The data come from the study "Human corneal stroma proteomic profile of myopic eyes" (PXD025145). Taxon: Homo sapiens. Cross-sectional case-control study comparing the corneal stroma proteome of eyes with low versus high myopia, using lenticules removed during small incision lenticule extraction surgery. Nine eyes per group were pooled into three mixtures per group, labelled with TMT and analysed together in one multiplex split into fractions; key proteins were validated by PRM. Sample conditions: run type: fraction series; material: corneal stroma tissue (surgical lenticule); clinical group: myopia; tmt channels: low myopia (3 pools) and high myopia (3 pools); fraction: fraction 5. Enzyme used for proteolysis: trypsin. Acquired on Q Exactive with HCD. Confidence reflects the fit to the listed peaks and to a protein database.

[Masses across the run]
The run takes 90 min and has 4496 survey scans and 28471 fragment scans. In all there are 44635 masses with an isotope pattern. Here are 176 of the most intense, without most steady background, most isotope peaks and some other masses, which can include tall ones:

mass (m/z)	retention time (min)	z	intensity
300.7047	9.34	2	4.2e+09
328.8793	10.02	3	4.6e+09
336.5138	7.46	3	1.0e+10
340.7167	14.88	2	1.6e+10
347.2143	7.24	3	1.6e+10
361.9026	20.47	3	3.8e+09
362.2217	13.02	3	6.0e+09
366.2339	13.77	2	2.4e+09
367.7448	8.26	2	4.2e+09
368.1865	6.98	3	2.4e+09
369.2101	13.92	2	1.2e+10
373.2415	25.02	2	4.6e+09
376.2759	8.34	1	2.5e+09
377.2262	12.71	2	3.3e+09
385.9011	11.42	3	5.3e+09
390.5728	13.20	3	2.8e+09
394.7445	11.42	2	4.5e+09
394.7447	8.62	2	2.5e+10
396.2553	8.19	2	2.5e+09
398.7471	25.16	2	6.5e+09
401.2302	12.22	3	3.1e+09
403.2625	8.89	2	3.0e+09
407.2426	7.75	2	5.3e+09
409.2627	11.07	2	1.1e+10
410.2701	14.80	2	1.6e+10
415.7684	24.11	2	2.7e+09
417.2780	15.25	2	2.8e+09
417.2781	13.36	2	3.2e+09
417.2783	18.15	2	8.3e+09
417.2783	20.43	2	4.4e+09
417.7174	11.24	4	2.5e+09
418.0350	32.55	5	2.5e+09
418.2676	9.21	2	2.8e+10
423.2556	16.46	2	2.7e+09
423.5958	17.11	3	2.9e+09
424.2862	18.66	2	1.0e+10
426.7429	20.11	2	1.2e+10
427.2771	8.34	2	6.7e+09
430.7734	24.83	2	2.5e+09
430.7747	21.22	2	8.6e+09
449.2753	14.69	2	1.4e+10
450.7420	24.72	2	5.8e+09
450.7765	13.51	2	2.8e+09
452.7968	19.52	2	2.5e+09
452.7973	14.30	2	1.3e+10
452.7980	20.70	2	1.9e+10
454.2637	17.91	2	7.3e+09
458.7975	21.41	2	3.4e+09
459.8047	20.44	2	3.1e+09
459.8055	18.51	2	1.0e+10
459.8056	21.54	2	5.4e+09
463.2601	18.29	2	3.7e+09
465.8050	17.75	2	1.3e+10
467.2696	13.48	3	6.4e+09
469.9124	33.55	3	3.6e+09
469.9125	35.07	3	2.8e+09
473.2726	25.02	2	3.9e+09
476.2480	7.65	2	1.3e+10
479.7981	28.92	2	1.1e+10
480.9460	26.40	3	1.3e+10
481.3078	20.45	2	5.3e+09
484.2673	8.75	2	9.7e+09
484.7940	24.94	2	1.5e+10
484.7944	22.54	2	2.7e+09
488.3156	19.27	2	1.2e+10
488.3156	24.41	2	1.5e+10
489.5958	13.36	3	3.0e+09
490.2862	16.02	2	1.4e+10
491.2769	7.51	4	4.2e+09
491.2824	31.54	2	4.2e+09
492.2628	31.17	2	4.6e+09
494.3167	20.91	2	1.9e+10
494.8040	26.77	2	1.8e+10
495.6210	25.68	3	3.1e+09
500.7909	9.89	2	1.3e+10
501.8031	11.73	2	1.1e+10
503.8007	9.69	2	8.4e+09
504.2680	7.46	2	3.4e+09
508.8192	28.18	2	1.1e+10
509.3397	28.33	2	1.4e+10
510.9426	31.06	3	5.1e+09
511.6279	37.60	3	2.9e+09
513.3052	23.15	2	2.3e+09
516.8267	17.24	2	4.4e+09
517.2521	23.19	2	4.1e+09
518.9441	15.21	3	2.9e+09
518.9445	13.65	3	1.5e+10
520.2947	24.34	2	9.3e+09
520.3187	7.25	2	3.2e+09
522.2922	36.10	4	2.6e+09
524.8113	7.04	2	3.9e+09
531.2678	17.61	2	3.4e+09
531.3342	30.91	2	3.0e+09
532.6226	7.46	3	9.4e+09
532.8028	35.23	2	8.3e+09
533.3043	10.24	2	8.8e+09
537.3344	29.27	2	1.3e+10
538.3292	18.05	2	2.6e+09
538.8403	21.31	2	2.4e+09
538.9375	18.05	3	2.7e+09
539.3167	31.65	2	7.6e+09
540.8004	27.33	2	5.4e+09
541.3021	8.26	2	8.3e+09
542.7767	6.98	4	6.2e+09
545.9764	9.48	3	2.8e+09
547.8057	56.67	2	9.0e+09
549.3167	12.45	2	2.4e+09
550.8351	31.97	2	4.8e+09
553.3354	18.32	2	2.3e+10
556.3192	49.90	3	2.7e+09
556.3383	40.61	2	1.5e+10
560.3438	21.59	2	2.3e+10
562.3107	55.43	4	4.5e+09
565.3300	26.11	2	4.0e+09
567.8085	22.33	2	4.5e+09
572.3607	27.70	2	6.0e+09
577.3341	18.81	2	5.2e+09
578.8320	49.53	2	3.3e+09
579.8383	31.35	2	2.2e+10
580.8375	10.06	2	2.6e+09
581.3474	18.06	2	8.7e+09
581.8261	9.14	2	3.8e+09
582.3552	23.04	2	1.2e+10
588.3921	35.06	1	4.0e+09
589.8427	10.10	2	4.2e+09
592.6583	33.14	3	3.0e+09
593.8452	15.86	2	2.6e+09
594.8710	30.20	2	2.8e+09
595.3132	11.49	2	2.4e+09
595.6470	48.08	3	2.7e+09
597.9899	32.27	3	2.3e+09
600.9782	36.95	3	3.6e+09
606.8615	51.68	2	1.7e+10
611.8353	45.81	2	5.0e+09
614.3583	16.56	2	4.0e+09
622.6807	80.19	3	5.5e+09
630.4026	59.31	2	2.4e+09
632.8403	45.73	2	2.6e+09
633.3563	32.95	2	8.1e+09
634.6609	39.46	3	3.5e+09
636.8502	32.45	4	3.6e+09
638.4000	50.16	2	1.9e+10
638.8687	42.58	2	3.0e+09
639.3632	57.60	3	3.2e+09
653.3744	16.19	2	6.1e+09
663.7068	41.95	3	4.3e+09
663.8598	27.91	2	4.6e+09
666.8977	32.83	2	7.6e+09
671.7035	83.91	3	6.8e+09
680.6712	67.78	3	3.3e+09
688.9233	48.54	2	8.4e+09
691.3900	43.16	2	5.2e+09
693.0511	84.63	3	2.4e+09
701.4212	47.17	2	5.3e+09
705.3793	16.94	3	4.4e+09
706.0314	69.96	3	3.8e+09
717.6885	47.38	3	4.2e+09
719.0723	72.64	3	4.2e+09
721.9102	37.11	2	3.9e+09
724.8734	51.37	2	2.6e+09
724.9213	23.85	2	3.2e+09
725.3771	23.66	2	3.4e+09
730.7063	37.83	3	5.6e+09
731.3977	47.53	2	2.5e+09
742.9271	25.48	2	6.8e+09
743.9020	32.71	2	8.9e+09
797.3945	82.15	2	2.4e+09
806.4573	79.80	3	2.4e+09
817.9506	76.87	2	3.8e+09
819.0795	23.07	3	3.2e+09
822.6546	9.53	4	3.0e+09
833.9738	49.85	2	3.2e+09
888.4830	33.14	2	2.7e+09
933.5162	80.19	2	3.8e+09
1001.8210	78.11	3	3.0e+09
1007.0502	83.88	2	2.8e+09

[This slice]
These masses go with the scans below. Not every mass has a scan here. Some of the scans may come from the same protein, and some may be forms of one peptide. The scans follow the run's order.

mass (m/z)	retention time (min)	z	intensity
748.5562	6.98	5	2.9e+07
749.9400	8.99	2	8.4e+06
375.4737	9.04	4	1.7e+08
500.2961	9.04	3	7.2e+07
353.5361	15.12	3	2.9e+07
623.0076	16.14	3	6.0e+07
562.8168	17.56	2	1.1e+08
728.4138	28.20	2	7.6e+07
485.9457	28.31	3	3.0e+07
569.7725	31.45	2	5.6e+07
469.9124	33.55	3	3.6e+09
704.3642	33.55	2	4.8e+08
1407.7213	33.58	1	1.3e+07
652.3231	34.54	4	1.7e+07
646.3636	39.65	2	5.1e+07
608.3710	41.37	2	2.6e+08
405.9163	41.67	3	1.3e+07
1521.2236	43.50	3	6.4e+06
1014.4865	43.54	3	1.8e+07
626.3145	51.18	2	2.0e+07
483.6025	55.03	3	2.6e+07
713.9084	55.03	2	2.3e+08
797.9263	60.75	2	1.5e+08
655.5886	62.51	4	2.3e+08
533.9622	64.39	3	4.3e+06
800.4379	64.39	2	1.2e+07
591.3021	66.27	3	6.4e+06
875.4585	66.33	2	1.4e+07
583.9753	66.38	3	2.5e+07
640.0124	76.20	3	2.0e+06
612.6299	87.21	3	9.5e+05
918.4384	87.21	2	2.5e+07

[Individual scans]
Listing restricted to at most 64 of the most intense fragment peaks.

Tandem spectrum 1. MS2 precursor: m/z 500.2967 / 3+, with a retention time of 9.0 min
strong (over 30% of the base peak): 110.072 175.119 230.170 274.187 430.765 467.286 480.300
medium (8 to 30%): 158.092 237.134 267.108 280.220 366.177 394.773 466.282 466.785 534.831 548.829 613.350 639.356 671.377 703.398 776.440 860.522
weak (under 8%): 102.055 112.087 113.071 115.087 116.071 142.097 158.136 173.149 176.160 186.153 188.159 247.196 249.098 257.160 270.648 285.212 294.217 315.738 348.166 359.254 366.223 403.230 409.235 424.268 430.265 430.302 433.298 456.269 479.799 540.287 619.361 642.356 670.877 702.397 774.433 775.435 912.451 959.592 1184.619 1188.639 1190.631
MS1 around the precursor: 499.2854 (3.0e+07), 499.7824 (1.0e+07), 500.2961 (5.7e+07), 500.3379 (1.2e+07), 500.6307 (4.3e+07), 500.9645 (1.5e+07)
Matches:
* [TMT6plex]-K[TMT6plex]ASDVHEVR | secure
From: Pyruvate kinase PKM (PKM, P14618)
Peak identities: imm. E = 102.06, imm. H = 110.07, imm. R-NH3 = 112.09, y1-NH3 = 158.09, y1 = 175.12, cleaved tag = 230.17, int VH = 237.13, int HE-H2O = 249.10, y2-NH3 = 257.16, int HE = 267.11, y4 2+ = 270.65, y2 = 274.19, b1 2+ = 294.22, int VHE-H2O = 348.17, int VHE = 366.18, y3 = 403.23, b4 2+ = 430.77, b5 2+ = 480.30, y4 = 540.29, b6 2+ = 548.83, b7 2+ = 613.35, y5 = 639.36, b4 = 860.52, y8 = 912.45, b5 = 959.59

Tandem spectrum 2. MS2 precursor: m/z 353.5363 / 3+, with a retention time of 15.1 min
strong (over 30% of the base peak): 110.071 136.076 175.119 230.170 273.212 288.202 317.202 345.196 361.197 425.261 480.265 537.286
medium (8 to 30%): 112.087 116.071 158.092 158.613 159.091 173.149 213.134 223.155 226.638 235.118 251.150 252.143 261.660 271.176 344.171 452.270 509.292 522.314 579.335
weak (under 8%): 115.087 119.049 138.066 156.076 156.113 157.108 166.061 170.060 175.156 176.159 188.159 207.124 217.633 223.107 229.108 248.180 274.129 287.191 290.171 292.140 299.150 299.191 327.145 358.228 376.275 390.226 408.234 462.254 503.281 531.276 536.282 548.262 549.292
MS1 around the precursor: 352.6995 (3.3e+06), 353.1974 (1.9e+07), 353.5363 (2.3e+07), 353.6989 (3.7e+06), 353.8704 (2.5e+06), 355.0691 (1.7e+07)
Matches:
* [TMT6plex]-SYGPHLR | secure
From: Keratocan (KERA, O60938)
Peak identities: imm. H = 110.07, imm. R-NH3 = 112.09, imm. Y = 136.08, y1-H2O = 157.11, y1-NH3 = 158.09, y1 = 175.12, int PH-CO = 207.12, y3 2+ = 213.13, int HL-CO = 223.16, cleaved tag = 230.17, int PH = 235.12, int HL = 251.15, y4 2+ = 261.66, y2-NH3 = 271.18, y2 = 288.20, y5 2+ = 290.17, int GPH = 292.14, b1 = 317.20, y3-NH3 = 408.23, y3 = 425.26, a2 = 452.27, b2-H2O = 462.25, b2 = 480.27, a3 = 509.29, y4 = 522.31, b3 = 537.29, y5 = 579.34

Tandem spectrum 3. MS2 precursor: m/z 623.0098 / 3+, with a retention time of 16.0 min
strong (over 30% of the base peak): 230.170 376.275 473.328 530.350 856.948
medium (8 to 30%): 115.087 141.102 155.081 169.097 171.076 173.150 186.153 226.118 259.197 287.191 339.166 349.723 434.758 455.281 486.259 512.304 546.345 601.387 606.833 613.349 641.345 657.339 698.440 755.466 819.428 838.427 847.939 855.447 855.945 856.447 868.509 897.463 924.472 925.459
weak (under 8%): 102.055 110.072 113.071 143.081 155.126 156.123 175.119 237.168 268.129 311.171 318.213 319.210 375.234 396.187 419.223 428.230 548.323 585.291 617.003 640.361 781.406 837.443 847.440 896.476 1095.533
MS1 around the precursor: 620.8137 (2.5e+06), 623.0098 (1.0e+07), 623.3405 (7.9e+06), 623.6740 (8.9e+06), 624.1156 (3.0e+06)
Matches:
* [TMT6plex]-GPN[Deamidated]GPQGPTGFPGPK[TMT6plex] | uncertain
* [TMT6plex]-GPNGPQ[Deamidated]GPTGFPGPK[TMT6plex] | outside chance
The fragments leave the site open.
From: Collagen alpha-1(V) chain (COL5A1, P20908), if the peptide is right
Peak identities, assuming the first: cleaved tag = 230.17, y2 2+ = 237.17, a1 = 259.20, b1 = 287.19, y1 = 376.28, y2 = 473.33, y3 = 530.35, precursor-H2O 3+ = 617.00, b6 = 781.41, b7 = 838.43

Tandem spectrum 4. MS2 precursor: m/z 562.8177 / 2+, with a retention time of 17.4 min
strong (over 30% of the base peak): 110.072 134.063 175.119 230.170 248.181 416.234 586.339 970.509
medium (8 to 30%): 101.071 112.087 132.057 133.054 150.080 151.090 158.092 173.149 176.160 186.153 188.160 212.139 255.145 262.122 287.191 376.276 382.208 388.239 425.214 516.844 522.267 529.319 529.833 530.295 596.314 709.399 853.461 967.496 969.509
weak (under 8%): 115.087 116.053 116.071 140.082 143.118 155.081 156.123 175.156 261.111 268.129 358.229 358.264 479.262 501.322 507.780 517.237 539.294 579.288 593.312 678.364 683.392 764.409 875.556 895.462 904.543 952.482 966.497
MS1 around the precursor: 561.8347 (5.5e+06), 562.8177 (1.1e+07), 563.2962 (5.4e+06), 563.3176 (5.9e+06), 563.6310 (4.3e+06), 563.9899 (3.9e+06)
Matches:
* [TMT6plex]-GEIGPP[Oxidation]GPR | favoured
From: Collagen alpha-1(V) chain (COL5A1, P20908), if the peptide is right
Peak identities: imm. R-NH3 = 112.09, y1-NH3 = 158.09, y1 = 175.12, cleaved tag = 230.17, y2-NH3 = 255.15, int GPP[Oxidation] = 268.13, b1 = 287.19, a2 = 388.24, b2 = 416.23, y4-NH3 = 425.21, a3 = 501.32, y5-NH3 = 522.27, b3 = 529.32, y5 = 539.29, y6-NH3 = 579.29, b4 = 586.34, y6 = 596.31, b5 = 683.39, y7 = 709.40, b7 = 853.46

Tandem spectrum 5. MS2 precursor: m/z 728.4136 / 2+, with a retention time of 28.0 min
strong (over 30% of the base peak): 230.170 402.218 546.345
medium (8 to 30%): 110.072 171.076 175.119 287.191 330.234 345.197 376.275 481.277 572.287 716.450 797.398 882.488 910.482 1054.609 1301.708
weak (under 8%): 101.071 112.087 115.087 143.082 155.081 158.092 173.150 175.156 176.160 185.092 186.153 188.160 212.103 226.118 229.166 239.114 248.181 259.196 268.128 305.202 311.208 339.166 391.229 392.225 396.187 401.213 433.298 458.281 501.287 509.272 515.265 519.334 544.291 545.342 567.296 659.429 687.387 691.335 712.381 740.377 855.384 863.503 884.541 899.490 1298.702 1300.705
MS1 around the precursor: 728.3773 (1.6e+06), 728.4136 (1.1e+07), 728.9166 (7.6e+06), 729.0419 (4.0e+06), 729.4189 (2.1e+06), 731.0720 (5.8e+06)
Matches:
* [TMT6plex]-GDP[Oxidation]GPAGLP[Oxidation]GK[TMT6plex] | probable
From: Collagen alpha-1(V) chain (COL5A1, P20908)
Peak identities: int P[Oxidation]G-CO = 143.08, int GP = 155.08, int P[Oxidation]G = 171.08, int GPA = 226.12, cleaved tag = 230.17, a1 = 259.20, int P[Oxidation]GP = 268.13, b1 = 287.19, int P[Oxidation]GPA = 339.17, y1 = 376.28, int P[Oxidation]GPAG = 396.19, b2 = 402.22, y2 = 433.30, int P[Oxidation]GPAGL = 509.27, b3 = 515.27, a4 = 544.29, y3 = 546.35, b4 = 572.29, y4 = 659.43, a6 = 712.38, y5 = 716.45, b6 = 740.38, b7 = 797.40, a8 = 882.49, y7 = 884.54, b8 = 910.48, y9 = 1054.61

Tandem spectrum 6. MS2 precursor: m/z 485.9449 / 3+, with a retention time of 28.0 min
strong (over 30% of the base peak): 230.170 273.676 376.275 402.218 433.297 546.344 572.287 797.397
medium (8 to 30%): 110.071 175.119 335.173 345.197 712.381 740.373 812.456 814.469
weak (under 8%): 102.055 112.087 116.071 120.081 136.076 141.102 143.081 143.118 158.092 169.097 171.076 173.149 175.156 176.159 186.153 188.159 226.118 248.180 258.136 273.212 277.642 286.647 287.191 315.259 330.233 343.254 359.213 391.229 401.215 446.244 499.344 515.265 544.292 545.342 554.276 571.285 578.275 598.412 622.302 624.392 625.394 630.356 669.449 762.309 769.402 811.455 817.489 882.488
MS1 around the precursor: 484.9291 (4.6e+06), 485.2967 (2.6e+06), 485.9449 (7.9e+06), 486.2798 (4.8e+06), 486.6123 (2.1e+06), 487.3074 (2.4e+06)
The same neutral mass as scan 5, at another charge and at about the same time. Recurring here: that scan's b2, b3, b4, b6, b7, y1, y2 and y3.
Matches:
* [TMT6plex]-GDP[Oxidation]GPAGLP[Oxidation]GK[TMT6plex] | probable
From: Collagen alpha-1(V) chain (COL5A1, P20908)
Peak identities: int PA-CO = 141.10, int P[Oxidation]G-CO = 143.08, int PA = 169.10, int P[Oxidation]G = 171.08, int GPA = 226.12, cleaved tag = 230.17, y3 2+ = 273.68, b1 = 287.19, y1 = 376.28, b2 = 402.22, y2 = 433.30, b3 = 515.27, a4 = 544.29, y3 = 546.34, b4-H2O = 554.28, b4 = 572.29, a6 = 712.38, b6 = 740.37, a7 = 769.40, b7 = 797.40

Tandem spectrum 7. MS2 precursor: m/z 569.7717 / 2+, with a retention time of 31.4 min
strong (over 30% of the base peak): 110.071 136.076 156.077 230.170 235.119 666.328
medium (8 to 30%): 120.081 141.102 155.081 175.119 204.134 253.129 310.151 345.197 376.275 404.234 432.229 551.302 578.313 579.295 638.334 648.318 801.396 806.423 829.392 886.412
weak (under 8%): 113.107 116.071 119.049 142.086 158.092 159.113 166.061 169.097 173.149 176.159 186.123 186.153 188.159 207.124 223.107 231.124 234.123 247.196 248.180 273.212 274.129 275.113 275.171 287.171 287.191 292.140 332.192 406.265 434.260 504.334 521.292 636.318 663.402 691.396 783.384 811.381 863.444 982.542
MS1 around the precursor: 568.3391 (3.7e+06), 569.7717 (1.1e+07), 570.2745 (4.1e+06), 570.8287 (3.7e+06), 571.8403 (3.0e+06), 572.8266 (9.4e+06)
Matches:
* [TMT6plex]-DSFSYGPH | secure
From: Keratocan (KERA, O60938)
Peak identities: imm. H = 110.07, imm. F = 120.08, imm. Y = 136.08, int GP = 155.08, y1 = 156.08, cleaved tag = 230.17, y2-H2O = 235.12, y2 = 253.13, y3-H2O = 292.14, y3 = 310.15, b1 = 345.20, a2 = 404.23, b2 = 432.23, a3 = 551.30, b3 = 579.30, a4 = 638.33, b4-H2O = 648.32, b4 = 666.33, a5 = 801.40, b5-H2O = 811.38, b5 = 829.39, b6 = 886.41

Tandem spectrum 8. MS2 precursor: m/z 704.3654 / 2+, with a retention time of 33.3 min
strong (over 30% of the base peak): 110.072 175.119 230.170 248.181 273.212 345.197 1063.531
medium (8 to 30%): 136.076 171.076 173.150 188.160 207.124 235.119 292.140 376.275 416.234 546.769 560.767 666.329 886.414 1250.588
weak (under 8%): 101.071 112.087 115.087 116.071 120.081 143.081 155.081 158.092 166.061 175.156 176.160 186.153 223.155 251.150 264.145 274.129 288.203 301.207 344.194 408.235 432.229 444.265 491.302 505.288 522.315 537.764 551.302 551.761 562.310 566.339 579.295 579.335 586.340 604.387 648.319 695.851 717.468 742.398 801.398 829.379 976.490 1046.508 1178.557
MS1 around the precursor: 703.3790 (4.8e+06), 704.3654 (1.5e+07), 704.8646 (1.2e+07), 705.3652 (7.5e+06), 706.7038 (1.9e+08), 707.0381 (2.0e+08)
Relative to scan 7, the neutral mass is about 269.19 Da heavier. The peaks in common include that scan's b1, b2, b3, b4 and b6. Shifted by that mass: that scan's y2 to 522.32 (y4 here), y3 to 579.34 (y5 here).
Matches:
* [TMT6plex]-DSFSYGPHLR | secure
From: Keratocan (KERA, O60938)
Peak identities: imm. H = 110.07, imm. R-NH3 = 112.09, imm. F = 120.08, imm. Y = 136.08, int GP = 155.08, y1-NH3 = 158.09, y1 = 175.12, int PH-CO = 207.12, int HL-CO = 223.16, cleaved tag = 230.17, int PH = 235.12, int HL = 251.15, y2 = 288.20, int GPH = 292.14, b1 = 345.20, y3-NH3 = 408.24, b2 = 432.23, y4-NH3 = 505.29, y4 = 522.32, a3 = 551.30, b8-H2O 2+ = 551.76, b8 2+ = 560.77, y5-NH3 = 562.31, b3 = 579.30, y5 = 579.34, b4-H2O = 648.32, b4 = 666.33, precursor-NH3 2+ = 695.85, y6 = 742.40, b6 = 886.41, y8 = 976.49, y9-NH3 = 1046.51, y9 = 1063.53

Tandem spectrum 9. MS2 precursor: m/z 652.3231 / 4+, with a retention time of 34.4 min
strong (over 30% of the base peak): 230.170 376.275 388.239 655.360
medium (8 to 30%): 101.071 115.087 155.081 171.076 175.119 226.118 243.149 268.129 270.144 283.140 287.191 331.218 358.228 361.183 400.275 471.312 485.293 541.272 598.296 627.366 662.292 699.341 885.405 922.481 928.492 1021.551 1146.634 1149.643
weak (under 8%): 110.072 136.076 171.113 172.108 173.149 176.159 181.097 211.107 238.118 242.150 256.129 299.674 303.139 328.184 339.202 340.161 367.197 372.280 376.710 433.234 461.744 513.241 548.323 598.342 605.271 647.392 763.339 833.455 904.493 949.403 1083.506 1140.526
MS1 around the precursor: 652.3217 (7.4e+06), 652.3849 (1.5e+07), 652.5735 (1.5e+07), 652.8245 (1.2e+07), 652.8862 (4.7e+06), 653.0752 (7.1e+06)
Matches:
* [TMT6plex]-TGPP[Oxidation]GPP[Oxidation]GVVGPQGPTGETGPM[Oxidation]GER | uncertain
* [TMT6plex]-TGPP[Oxidation]GPP[Oxidation]GVVGPQGPTGETGP[Oxidation]MGER | outside chance
The fragments leave the site open.
From: Collagen alpha-1(V) chain (COL5A1, P20908), if the peptide is right
Peak identities, assuming the first: imm. Q = 101.07, y1 = 175.12, y3 2+ = 181.10, cleaved tag = 230.17, int GPT-H2O = 238.12, int GPT = 256.13, int GPP[Oxidation] = 268.13, int P[Oxidation]GV = 270.14, int GPQ = 283.14, y5 2+ = 303.14, b1 = 331.22, int GPQG = 340.16, y3 = 361.18, int PP[Oxidation]GV = 367.20, b2 = 388.24, b3 = 485.29, y5-CH4SO = 541.27, y6-CH4SO = 598.30, b4 = 598.34, y5 = 605.27, a5 = 627.37, b5 = 655.36, y6 = 662.29, y7-CH4SO = 699.34, y7 = 763.34, y9-CH4SO = 885.41, b8 = 922.48, y9 = 949.40, b9 = 1021.55, y11-CH4SO = 1083.51, y12-CH4SO = 1140.53

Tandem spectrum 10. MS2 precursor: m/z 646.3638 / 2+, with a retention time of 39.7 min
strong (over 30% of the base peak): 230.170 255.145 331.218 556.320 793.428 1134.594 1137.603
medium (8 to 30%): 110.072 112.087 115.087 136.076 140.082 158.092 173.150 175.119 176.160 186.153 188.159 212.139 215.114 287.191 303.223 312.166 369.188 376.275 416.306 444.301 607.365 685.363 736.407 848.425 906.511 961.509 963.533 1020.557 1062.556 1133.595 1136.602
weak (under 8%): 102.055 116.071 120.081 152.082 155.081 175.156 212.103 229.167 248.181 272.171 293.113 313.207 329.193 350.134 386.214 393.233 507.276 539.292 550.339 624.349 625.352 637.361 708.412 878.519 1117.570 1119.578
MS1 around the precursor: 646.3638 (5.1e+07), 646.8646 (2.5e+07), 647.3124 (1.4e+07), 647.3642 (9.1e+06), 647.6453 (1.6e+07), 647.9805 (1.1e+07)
Matches:
* [TMT6plex]-TIYEGIGGPR | secure
From: Collagen alpha-1(V) chain (COL5A1, P20908)
Peak identities: imm. E = 102.06, imm. R-NH3 = 112.09, imm. Y = 136.08, int GP = 155.08, y1-NH3 = 158.09, y1 = 175.12, int GGP = 212.10, cleaved tag = 230.17, y2-NH3 = 255.15, y2 = 272.17, int YE = 293.11, a1 = 303.22, y3-NH3 = 312.17, y3 = 329.19, b1 = 331.22, int YEG = 350.13, y4-NH3 = 369.19, y4 = 386.21, a2 = 416.31, b2 = 444.30, y6-NH3 = 539.29, y6 = 556.32, b3 = 607.37, precursor-H2O 2+ = 637.36, y7 = 685.36, a4 = 708.41, b4 = 736.41, b5 = 793.43, y8 = 848.43, a6 = 878.52, b6 = 906.51, y9 = 961.51, b7 = 963.53, b8 = 1020.56

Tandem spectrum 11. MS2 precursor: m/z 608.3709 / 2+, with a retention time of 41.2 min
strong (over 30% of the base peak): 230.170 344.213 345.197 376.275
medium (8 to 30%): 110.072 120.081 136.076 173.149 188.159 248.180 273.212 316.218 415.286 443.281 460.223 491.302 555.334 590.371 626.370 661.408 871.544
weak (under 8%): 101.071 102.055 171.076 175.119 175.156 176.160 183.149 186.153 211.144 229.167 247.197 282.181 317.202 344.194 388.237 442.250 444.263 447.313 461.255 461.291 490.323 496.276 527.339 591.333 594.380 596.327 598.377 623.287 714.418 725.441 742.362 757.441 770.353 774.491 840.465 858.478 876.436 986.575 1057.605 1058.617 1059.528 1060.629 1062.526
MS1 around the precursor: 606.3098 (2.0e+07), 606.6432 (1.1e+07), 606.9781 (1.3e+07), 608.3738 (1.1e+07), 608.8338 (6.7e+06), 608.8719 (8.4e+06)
Matches:
* [TMT6plex]-DPLAVDK[TMT6plex] | secure
From: Protein S100-A10 (S100A10, P60903)
Peak identities: cleaved tag = 230.17, int PLA = 282.18, a1 = 317.20, b1 = 345.20, y1 = 376.28, b2 = 442.25, y2 = 491.30, int PLAVD = 496.28, a3 = 527.34, b3 = 555.33, y3 = 590.37, a4 = 598.38, b4 = 626.37, y4 = 661.41, b5 = 725.44, y5 = 774.49, b6 = 840.47, y6 = 871.54

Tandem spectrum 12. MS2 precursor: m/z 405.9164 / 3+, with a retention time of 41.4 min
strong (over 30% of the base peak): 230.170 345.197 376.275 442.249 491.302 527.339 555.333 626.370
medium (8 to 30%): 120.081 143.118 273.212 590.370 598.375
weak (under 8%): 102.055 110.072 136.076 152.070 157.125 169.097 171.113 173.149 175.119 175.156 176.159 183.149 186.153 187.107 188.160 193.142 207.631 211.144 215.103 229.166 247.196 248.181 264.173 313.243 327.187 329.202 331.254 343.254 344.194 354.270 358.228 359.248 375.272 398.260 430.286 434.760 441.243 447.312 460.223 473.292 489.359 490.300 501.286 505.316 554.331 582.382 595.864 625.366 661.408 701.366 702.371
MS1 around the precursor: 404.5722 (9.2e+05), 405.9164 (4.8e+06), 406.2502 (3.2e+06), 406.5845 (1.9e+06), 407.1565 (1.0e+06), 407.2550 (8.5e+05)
Same neutral mass as scan 11, in a different charge state and at about the same time. Shared peaks include scan 11's b1, b2, b3, b4, y1, y2, y3 and y4.
Matches:
* [TMT6plex]-DPLAVDK[TMT6plex] | secure
From: Protein S100-A10 (S100A10, P60903)
Peak identities: int AV-CO = 143.12, int AV = 171.11, int PL-CO = 183.15, int VD-CO = 187.11, int PL = 211.14, int VD = 215.10, cleaved tag = 230.17, b1 = 345.20, y1-NH3 = 359.25, y1 = 376.28, b2 = 442.25, y2-H2O = 473.29, y2 = 491.30, a3 = 527.34, b3 = 555.33, y3 = 590.37, a4 = 598.38, b4 = 626.37, y4 = 661.41

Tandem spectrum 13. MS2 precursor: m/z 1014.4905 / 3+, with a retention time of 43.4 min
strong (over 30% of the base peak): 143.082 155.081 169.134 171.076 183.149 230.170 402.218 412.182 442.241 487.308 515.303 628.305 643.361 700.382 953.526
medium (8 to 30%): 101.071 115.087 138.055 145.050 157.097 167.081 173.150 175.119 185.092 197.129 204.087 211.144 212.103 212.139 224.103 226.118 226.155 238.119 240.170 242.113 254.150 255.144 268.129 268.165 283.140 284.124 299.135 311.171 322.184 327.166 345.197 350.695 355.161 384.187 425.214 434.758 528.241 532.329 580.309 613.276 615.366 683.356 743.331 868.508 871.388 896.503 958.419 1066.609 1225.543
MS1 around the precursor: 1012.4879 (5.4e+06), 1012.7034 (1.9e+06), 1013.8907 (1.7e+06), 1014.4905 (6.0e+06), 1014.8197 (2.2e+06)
Matches:
* [TMT6plex]-GEQGP[Oxidation]P[Oxidation]GPTGPQGPIGQP[Oxidation]GPSGADGEP[Oxidation]GPR | outside chance
* [TMT6plex]-GEQGPP[Oxidation]GP[Oxidation]TGPQGPIGQP[Oxidation]GPSGADGEP[Oxidation]GPR | outside chance
* [TMT6plex]-GEQGPP[Oxidation]GPTGP[Oxidation]QGPIGQP[Oxidation]GPSGADGEP[Oxidation]GPR | outside chance
* [TMT6plex]-GEQGPP[Oxidation]GPTGPQGP[Oxidation]IGQP[Oxidation]GPSGADGEP[Oxidation]GPR | outside chance
The fragments leave the site open.
From: Collagen alpha-1(V) chain (COL5A1, P20908), if the peptide is right
Peak identities, assuming the first: imm. Q = 101.07, y1 = 175.12, cleaved tag = 230.17, y2-NH3 = 255.14, y4-NH3 = 425.21, y4 = 442.24, y11 2+ = 528.24, y13 2+ = 613.28, y6 = 628.31, y7 = 743.33, y9 = 871.39, y10 = 958.42, y13 = 1225.54

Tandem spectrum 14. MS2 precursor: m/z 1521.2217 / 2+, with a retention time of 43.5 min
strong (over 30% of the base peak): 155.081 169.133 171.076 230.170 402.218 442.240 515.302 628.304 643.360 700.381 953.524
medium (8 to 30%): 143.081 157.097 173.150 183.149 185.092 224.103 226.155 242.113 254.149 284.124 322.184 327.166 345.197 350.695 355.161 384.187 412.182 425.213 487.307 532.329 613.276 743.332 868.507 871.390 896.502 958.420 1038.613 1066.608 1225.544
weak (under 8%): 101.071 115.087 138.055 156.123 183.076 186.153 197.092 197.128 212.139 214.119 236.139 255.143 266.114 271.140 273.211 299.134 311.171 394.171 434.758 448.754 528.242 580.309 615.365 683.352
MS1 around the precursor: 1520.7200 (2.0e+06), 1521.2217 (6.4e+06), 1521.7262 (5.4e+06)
Matches:
* [TMT6plex]-GEQGPP[Oxidation]GPTGP[Oxidation]QGPIGQP[Oxidation]GPSGADGEP[Oxidation]GPR | outside chance
* [TMT6plex]-GEQGP[Oxidation]P[Oxidation]GPTGPQGPIGQP[Oxidation]GPSGADGEP[Oxidation]GPR | outside chance
* [TMT6plex]-GEQGPP[Oxidation]GP[Oxidation]TGPQGPIGQP[Oxidation]GPSGADGEP[Oxidation]GPR | outside chance
* [TMT6plex]-GEQGPP[Oxidation]GPTGPQGP[Oxidation]IGQP[Oxidation]GPSGADGEP[Oxidation]GPR | outside chance
The fragments leave the site open.
From: Collagen alpha-1(V) chain (COL5A1, P20908), if the peptide is right
Peak identities, assuming the first: imm. Q = 101.07, cleaved tag = 230.17, y2-NH3 = 255.14, y4-NH3 = 425.21, y4 = 442.24, y6 = 628.30, y7 = 743.33, y9 = 871.39, y10 = 958.42, y13 = 1225.54

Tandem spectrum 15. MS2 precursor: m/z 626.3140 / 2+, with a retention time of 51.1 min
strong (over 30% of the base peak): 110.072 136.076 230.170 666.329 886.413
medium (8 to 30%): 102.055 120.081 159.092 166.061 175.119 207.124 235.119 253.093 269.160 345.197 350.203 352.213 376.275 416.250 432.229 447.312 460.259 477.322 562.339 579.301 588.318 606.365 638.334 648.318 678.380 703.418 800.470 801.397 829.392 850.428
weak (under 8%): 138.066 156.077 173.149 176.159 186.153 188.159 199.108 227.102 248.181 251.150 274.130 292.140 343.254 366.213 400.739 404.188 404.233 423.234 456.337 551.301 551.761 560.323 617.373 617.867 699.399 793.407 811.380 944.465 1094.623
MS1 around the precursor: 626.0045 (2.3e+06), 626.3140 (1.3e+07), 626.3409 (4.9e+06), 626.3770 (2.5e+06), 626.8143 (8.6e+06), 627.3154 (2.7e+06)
Against scan 7, the neutral mass is about 113.08 Da heavier. The peaks in common include scan 7's b1, b2, b3, b4, b5 and b6. Moved by the same mass: scan 7's y1 to 269.16 (y2 here), y2 to 366.21 (y3 here), y3 to 423.23 (y4 here).
Matches:
* [TMT6plex]-DSFSYGPHL | secure
From: Keratocan (KERA, O60938)
Peak identities: imm. H = 110.07, imm. F = 120.08, imm. Y = 136.08, int PH-CO = 207.12, cleaved tag = 230.17, int PH = 235.12, y2-H2O = 251.15, y2 = 269.16, int GPH = 292.14, b1 = 345.20, y3 = 366.21, a2 = 404.23, y4 = 423.23, b2 = 432.23, a3 = 551.30, b8-H2O 2+ = 551.76, b3 = 579.30, a4 = 638.33, b4-H2O = 648.32, b4 = 666.33, a5 = 801.40, b5-H2O = 811.38, b5 = 829.39, b6 = 886.41

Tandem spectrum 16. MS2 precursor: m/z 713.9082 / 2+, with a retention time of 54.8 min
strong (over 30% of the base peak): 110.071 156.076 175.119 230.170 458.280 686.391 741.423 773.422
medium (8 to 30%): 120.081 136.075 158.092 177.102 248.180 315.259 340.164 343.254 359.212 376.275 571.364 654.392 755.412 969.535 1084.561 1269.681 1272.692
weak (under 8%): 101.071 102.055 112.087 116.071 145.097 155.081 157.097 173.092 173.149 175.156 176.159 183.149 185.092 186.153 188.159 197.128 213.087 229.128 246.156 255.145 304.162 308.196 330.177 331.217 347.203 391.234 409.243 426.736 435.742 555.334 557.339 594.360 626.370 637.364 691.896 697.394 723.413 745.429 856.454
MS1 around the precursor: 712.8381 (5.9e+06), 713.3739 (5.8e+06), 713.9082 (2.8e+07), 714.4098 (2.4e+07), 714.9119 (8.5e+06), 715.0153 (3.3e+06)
Matches:
* [TMT6plex]-LDIDSPPITAR | secure
From: Pyruvate kinase PKM (PKM, P14618)
Peak identities: imm. R-NH3 = 112.09, int TA-CO = 145.10, int TA-H2O = 155.08, int SP-CO = 157.10, y1-NH3 = 158.09, int TA = 173.09, y1 = 175.12, int SP = 185.09, y2-NH3 = 229.13, cleaved tag = 230.17, y2 = 246.16, int PPI = 308.20, a1 = 315.26, y3-NH3 = 330.18, b1 = 343.25, y3 = 347.20, int PPIT = 409.24, b2 = 458.28, y5 = 557.34, b3 = 571.36, y6-NH3 = 637.36, y6 = 654.39, b4 = 686.39, y7-H2O = 723.41, y7 = 741.42, a5 = 745.43, b5-H2O = 755.41, b5 = 773.42, y8 = 856.45, y9 = 969.54, y10 = 1084.56

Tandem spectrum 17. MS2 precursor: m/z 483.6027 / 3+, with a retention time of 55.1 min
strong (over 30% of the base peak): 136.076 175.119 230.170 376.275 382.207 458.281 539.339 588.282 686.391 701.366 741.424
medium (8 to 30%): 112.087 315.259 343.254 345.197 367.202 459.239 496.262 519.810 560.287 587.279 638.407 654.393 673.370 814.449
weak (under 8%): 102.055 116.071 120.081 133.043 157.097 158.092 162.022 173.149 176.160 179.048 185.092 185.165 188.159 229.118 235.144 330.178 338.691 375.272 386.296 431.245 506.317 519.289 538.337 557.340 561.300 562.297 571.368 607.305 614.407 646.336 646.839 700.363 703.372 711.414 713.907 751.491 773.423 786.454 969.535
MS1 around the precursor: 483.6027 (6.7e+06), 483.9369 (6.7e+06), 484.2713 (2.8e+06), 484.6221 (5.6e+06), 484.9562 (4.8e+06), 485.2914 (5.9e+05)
Matches: no reliable match

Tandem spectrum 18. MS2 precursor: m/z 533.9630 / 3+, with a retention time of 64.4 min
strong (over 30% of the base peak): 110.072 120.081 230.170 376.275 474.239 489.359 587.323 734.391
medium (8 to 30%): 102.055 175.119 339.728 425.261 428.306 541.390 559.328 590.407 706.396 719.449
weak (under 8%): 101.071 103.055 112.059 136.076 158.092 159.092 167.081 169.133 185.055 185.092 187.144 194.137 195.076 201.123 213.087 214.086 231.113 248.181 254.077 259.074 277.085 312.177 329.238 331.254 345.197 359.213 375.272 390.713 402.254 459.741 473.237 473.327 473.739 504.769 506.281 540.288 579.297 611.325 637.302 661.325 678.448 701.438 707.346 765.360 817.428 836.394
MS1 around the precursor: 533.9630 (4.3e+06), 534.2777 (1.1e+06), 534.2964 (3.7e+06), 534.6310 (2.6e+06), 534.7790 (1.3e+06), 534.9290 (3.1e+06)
Matches:
* [TMT6plex]-EDIFM[Oxidation]ETLK[TMT6plex] | secure
From: Zinc-alpha-2-glycoprotein (AZGP1, P25311)
Peak identities: imm. E = 102.06, imm. F = 120.08, cleaved tag = 230.17, int M[Oxidation]E-H2O = 259.07, int M[Oxidation]E = 277.09, b1 = 359.21, y1 = 376.28, b2 = 474.24, y2 = 489.36, a3 = 559.33, b3 = 587.32, y3 = 590.41, y4-H2O = 701.44, a4 = 706.40, y4 = 719.45, b4 = 734.39, b5-CH4SO = 817.43

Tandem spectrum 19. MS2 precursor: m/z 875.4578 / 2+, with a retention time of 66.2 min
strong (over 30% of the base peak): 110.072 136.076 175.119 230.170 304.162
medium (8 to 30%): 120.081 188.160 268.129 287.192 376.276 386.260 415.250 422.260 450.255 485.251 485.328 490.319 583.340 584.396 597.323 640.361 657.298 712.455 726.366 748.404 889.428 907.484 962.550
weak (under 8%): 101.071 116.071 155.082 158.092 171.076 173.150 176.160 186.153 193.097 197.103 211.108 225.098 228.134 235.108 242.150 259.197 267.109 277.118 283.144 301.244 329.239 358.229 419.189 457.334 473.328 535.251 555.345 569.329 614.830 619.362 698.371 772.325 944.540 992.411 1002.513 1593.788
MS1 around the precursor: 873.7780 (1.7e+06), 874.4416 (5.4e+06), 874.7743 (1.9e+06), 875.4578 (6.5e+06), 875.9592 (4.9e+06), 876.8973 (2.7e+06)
Matches:
* [TMT6plex]-GYFEYIEENK[TMT6plex] | secure
From: Heterogeneous nuclear ribonucleoprotein U (HNRNPU, Q00839)
Peak identities: imm. F = 120.08, imm. Y = 136.08, cleaved tag = 230.17, a1 = 259.20, b1 = 287.19, y1 = 376.28, a2 = 422.26, b2 = 450.26, y2 = 490.32, a3 = 569.33, b3 = 597.32, y3 = 619.36, a4 = 698.37, b4 = 726.37, y4 = 748.40, b5 = 889.43, b6 = 1002.51

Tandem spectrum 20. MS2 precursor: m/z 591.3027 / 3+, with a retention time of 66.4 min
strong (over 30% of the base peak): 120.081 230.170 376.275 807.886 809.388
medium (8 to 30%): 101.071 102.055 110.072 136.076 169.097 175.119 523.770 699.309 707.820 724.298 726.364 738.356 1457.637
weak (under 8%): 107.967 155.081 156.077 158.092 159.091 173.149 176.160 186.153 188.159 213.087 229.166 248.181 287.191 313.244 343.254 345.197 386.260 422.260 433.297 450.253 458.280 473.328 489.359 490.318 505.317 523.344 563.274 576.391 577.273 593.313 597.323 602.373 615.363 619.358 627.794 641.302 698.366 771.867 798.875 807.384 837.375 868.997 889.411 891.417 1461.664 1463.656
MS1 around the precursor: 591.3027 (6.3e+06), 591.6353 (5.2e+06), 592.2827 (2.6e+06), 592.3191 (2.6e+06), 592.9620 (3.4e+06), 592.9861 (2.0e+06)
Relative to scan 19, the neutral mass is about 21.99 Da heavier. The peaks in common include that scan's b1, b2, b3, b4, y1, y2 and y3.
Matches:
* [TMT6plex]-GYFEYIEENK[TMT6plex], carrying a sodium ion in place of a proton (+21.982 Da) at an undetermined site | probable
From: Heterogeneous nuclear ribonucleoprotein U (HNRNPU, Q00839)
Peak identities: imm. E = 102.06, imm. F = 120.08, imm. Y = 136.08, cleaved tag = 230.17, b1 = 287.19, y1 = 376.28, a2 = 422.26, b2 = 450.25, y2 = 490.32, y6 2+ = 523.77, b3 = 597.32, y3 = 619.36, a4 = 698.37, b4 = 726.36

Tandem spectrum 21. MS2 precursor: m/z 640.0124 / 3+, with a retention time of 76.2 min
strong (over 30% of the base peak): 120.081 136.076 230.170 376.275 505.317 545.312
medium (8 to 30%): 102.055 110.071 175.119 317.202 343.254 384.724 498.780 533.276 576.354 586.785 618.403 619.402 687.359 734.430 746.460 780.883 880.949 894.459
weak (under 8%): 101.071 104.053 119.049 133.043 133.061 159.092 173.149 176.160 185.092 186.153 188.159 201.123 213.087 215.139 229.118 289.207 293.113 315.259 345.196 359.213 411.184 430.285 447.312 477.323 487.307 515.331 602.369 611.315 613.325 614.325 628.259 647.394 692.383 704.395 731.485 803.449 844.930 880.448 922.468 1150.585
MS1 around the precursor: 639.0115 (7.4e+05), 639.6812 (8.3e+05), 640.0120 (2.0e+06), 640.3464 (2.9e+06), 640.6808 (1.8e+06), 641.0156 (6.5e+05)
Matches:
* [TMT6plex]-SLDFTELDVAAEK[TMT6plex] with a sodium ion in place of a proton (+21.982 Da); the site is not settled | probable
From: Angiotensinogen (AGT, P01019)
Peak identities: imm. E = 102.06, imm. F = 120.08, cleaved tag = 230.17, a1 = 289.21, b1 = 317.20, y1 = 376.28, b2 = 430.29, y2-H2O = 487.31, y7 2+ = 498.78, y2 = 505.32, b3 = 545.31, y3 = 576.35, y4 = 647.39, y10 2+ = 687.36, b4 = 692.38, y5 = 746.46, b6 = 922.47

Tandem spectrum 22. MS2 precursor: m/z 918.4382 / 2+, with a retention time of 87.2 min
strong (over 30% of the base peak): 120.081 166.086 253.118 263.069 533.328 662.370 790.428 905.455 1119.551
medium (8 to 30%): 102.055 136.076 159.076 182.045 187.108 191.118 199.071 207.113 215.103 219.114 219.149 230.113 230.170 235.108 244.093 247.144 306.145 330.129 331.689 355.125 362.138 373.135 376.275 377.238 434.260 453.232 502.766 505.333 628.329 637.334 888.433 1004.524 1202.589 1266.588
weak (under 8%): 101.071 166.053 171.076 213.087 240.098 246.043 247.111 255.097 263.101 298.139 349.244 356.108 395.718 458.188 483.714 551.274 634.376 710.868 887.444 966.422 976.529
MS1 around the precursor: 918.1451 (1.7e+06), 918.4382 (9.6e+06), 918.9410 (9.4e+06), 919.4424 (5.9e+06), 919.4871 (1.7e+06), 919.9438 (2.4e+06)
Matches:
* [TMT6plex]-FGVEQDVDM[Oxidation]VFASF | secure
From: Pyruvate kinase PKM (PKM, P14618)
Peak identities: imm. Q = 101.07, imm. E = 102.06, imm. F = 120.08, int AS = 159.08, y1 = 166.09, int DV-CO = 187.11, int FA-CO = 191.12, int DV = 215.10, int FA = 219.11, int VF-CO = 219.15, cleaved tag = 230.17, y2-H2O = 235.11, int QD = 244.09, int M[Oxidation]V = 247.11, int VF = 247.14, y2 = 253.12, int DM[Oxidation] = 263.07, y3-H2O = 306.15, int DVD = 330.13, a1 = 349.24, int EQD-H2O = 355.13, int VDM[Oxidation] = 362.14, int EQD = 373.14, b1 = 377.24, b2 = 434.26, int QDVD = 458.19, a3 = 505.33, b3 = 533.33, a4 = 634.38, b4 = 662.37, b5 = 790.43, b6-H2O = 887.44, b6-NH3 = 888.43, b6 = 905.46, a7 = 976.53, b7 = 1004.52, b8 = 1119.55, b9-CH4SO = 1202.59, b9 = 1266.59

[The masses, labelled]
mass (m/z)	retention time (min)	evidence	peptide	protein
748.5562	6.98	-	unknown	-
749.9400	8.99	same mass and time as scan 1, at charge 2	[TMT6plex]-K[TMT6plex]ASDVHEVR	PKM
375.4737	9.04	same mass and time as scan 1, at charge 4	[TMT6plex]-K[TMT6plex]ASDVHEVR	PKM
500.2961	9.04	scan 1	[TMT6plex]-K[TMT6plex]ASDVHEVR	PKM
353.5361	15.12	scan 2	[TMT6plex]-SYGPHLR	KERA
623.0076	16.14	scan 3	[TMT6plex]-GPN[Deamidated]GPQGPTGFPGPK[TMT6plex] (only a guess)	COL5A1, if the peptide is right
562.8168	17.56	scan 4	[TMT6plex]-GEIGPP[Oxidation]GPR (uncertain)	COL5A1, if the peptide is right
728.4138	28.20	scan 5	[TMT6plex]-GDP[Oxidation]GPAGLP[Oxidation]GK[TMT6plex]	COL5A1
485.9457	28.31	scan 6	[TMT6plex]-GDP[Oxidation]GPAGLP[Oxidation]GK[TMT6plex]	COL5A1
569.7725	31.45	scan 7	[TMT6plex]-DSFSYGPH	KERA
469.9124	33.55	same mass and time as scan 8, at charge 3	[TMT6plex]-DSFSYGPHLR	KERA
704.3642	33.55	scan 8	[TMT6plex]-DSFSYGPHLR	KERA
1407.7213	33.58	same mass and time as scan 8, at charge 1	[TMT6plex]-DSFSYGPHLR	KERA
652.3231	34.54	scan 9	[TMT6plex]-TGPP[Oxidation]GPP[Oxidation]GVVGPQGPTGETGPM[Oxidation]GER (uncertain)	COL5A1, if the peptide is right
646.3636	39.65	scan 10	[TMT6plex]-TIYEGIGGPR	COL5A1
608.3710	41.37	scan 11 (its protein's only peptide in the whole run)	[TMT6plex]-DPLAVDK[TMT6plex]	S100A10 (rests on one peptide)
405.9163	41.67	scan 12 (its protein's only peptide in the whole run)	[TMT6plex]-DPLAVDK[TMT6plex]	S100A10 (rests on one peptide)
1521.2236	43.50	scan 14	[TMT6plex]-GEQGPP[Oxidation]GPTGP[Oxidation]QGPIGQP[Oxidation]GPSGADGEP[Oxidation]GPR (only a guess)	COL5A1, if the peptide is right
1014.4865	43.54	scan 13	[TMT6plex]-GEQGP[Oxidation]P[Oxidation]GPTGPQGPIGQP[Oxidation]GPSGADGEP[Oxidation]GPR (only a guess)	COL5A1, if the peptide is right
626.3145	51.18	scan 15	[TMT6plex]-DSFSYGPHL	KERA
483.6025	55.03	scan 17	unknown	-
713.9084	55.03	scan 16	[TMT6plex]-LDIDSPPITAR	PKM
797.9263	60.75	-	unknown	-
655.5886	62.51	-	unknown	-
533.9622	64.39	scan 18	[TMT6plex]-EDIFM[Oxidation]ETLK[TMT6plex]	AZGP1
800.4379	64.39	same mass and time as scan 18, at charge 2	[TMT6plex]-EDIFM[Oxidation]ETLK[TMT6plex]	AZGP1
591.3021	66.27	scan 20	[TMT6plex]-GYFEYIEENK[TMT6plex] with a sodium ion in place of a proton (+21.982 Da); the site is not settled	HNRNPU
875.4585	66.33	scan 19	[TMT6plex]-GYFEYIEENK[TMT6plex]	HNRNPU
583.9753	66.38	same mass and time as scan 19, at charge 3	[TMT6plex]-GYFEYIEENK[TMT6plex]	HNRNPU
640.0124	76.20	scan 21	[TMT6plex]-SLDFTELDVAAEK[TMT6plex] + a sodium ion in place of a proton (+21.982 Da) (site open)	AGT
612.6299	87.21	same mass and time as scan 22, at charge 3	[TMT6plex]-FGVEQDVDM[Oxidation]VFASF	PKM
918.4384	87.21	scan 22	[TMT6plex]-FGVEQDVDM[Oxidation]VFASF	PKM

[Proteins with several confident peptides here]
- Scans 1, 16 and 22: 3 peptides of Pyruvate kinase PKM (PKM, P14618). These scans cover residues 33-43, 231-244 and 247-255 of its 531 residues.
- Scans 2, 7, 8 and 15: 4 peptides of Keratocan (KERA, O60938). These scans cover residues 314-323 of its 352 residues.
- Scans 5, 6 and 10: 2 peptides of Collagen alpha-1(V) chain (COL5A1, P20908). These scans cover residues 440-449 and 1039-1049 of its 1838 residues. Scans 3, 4, 9, 13 and 14 may belong here too.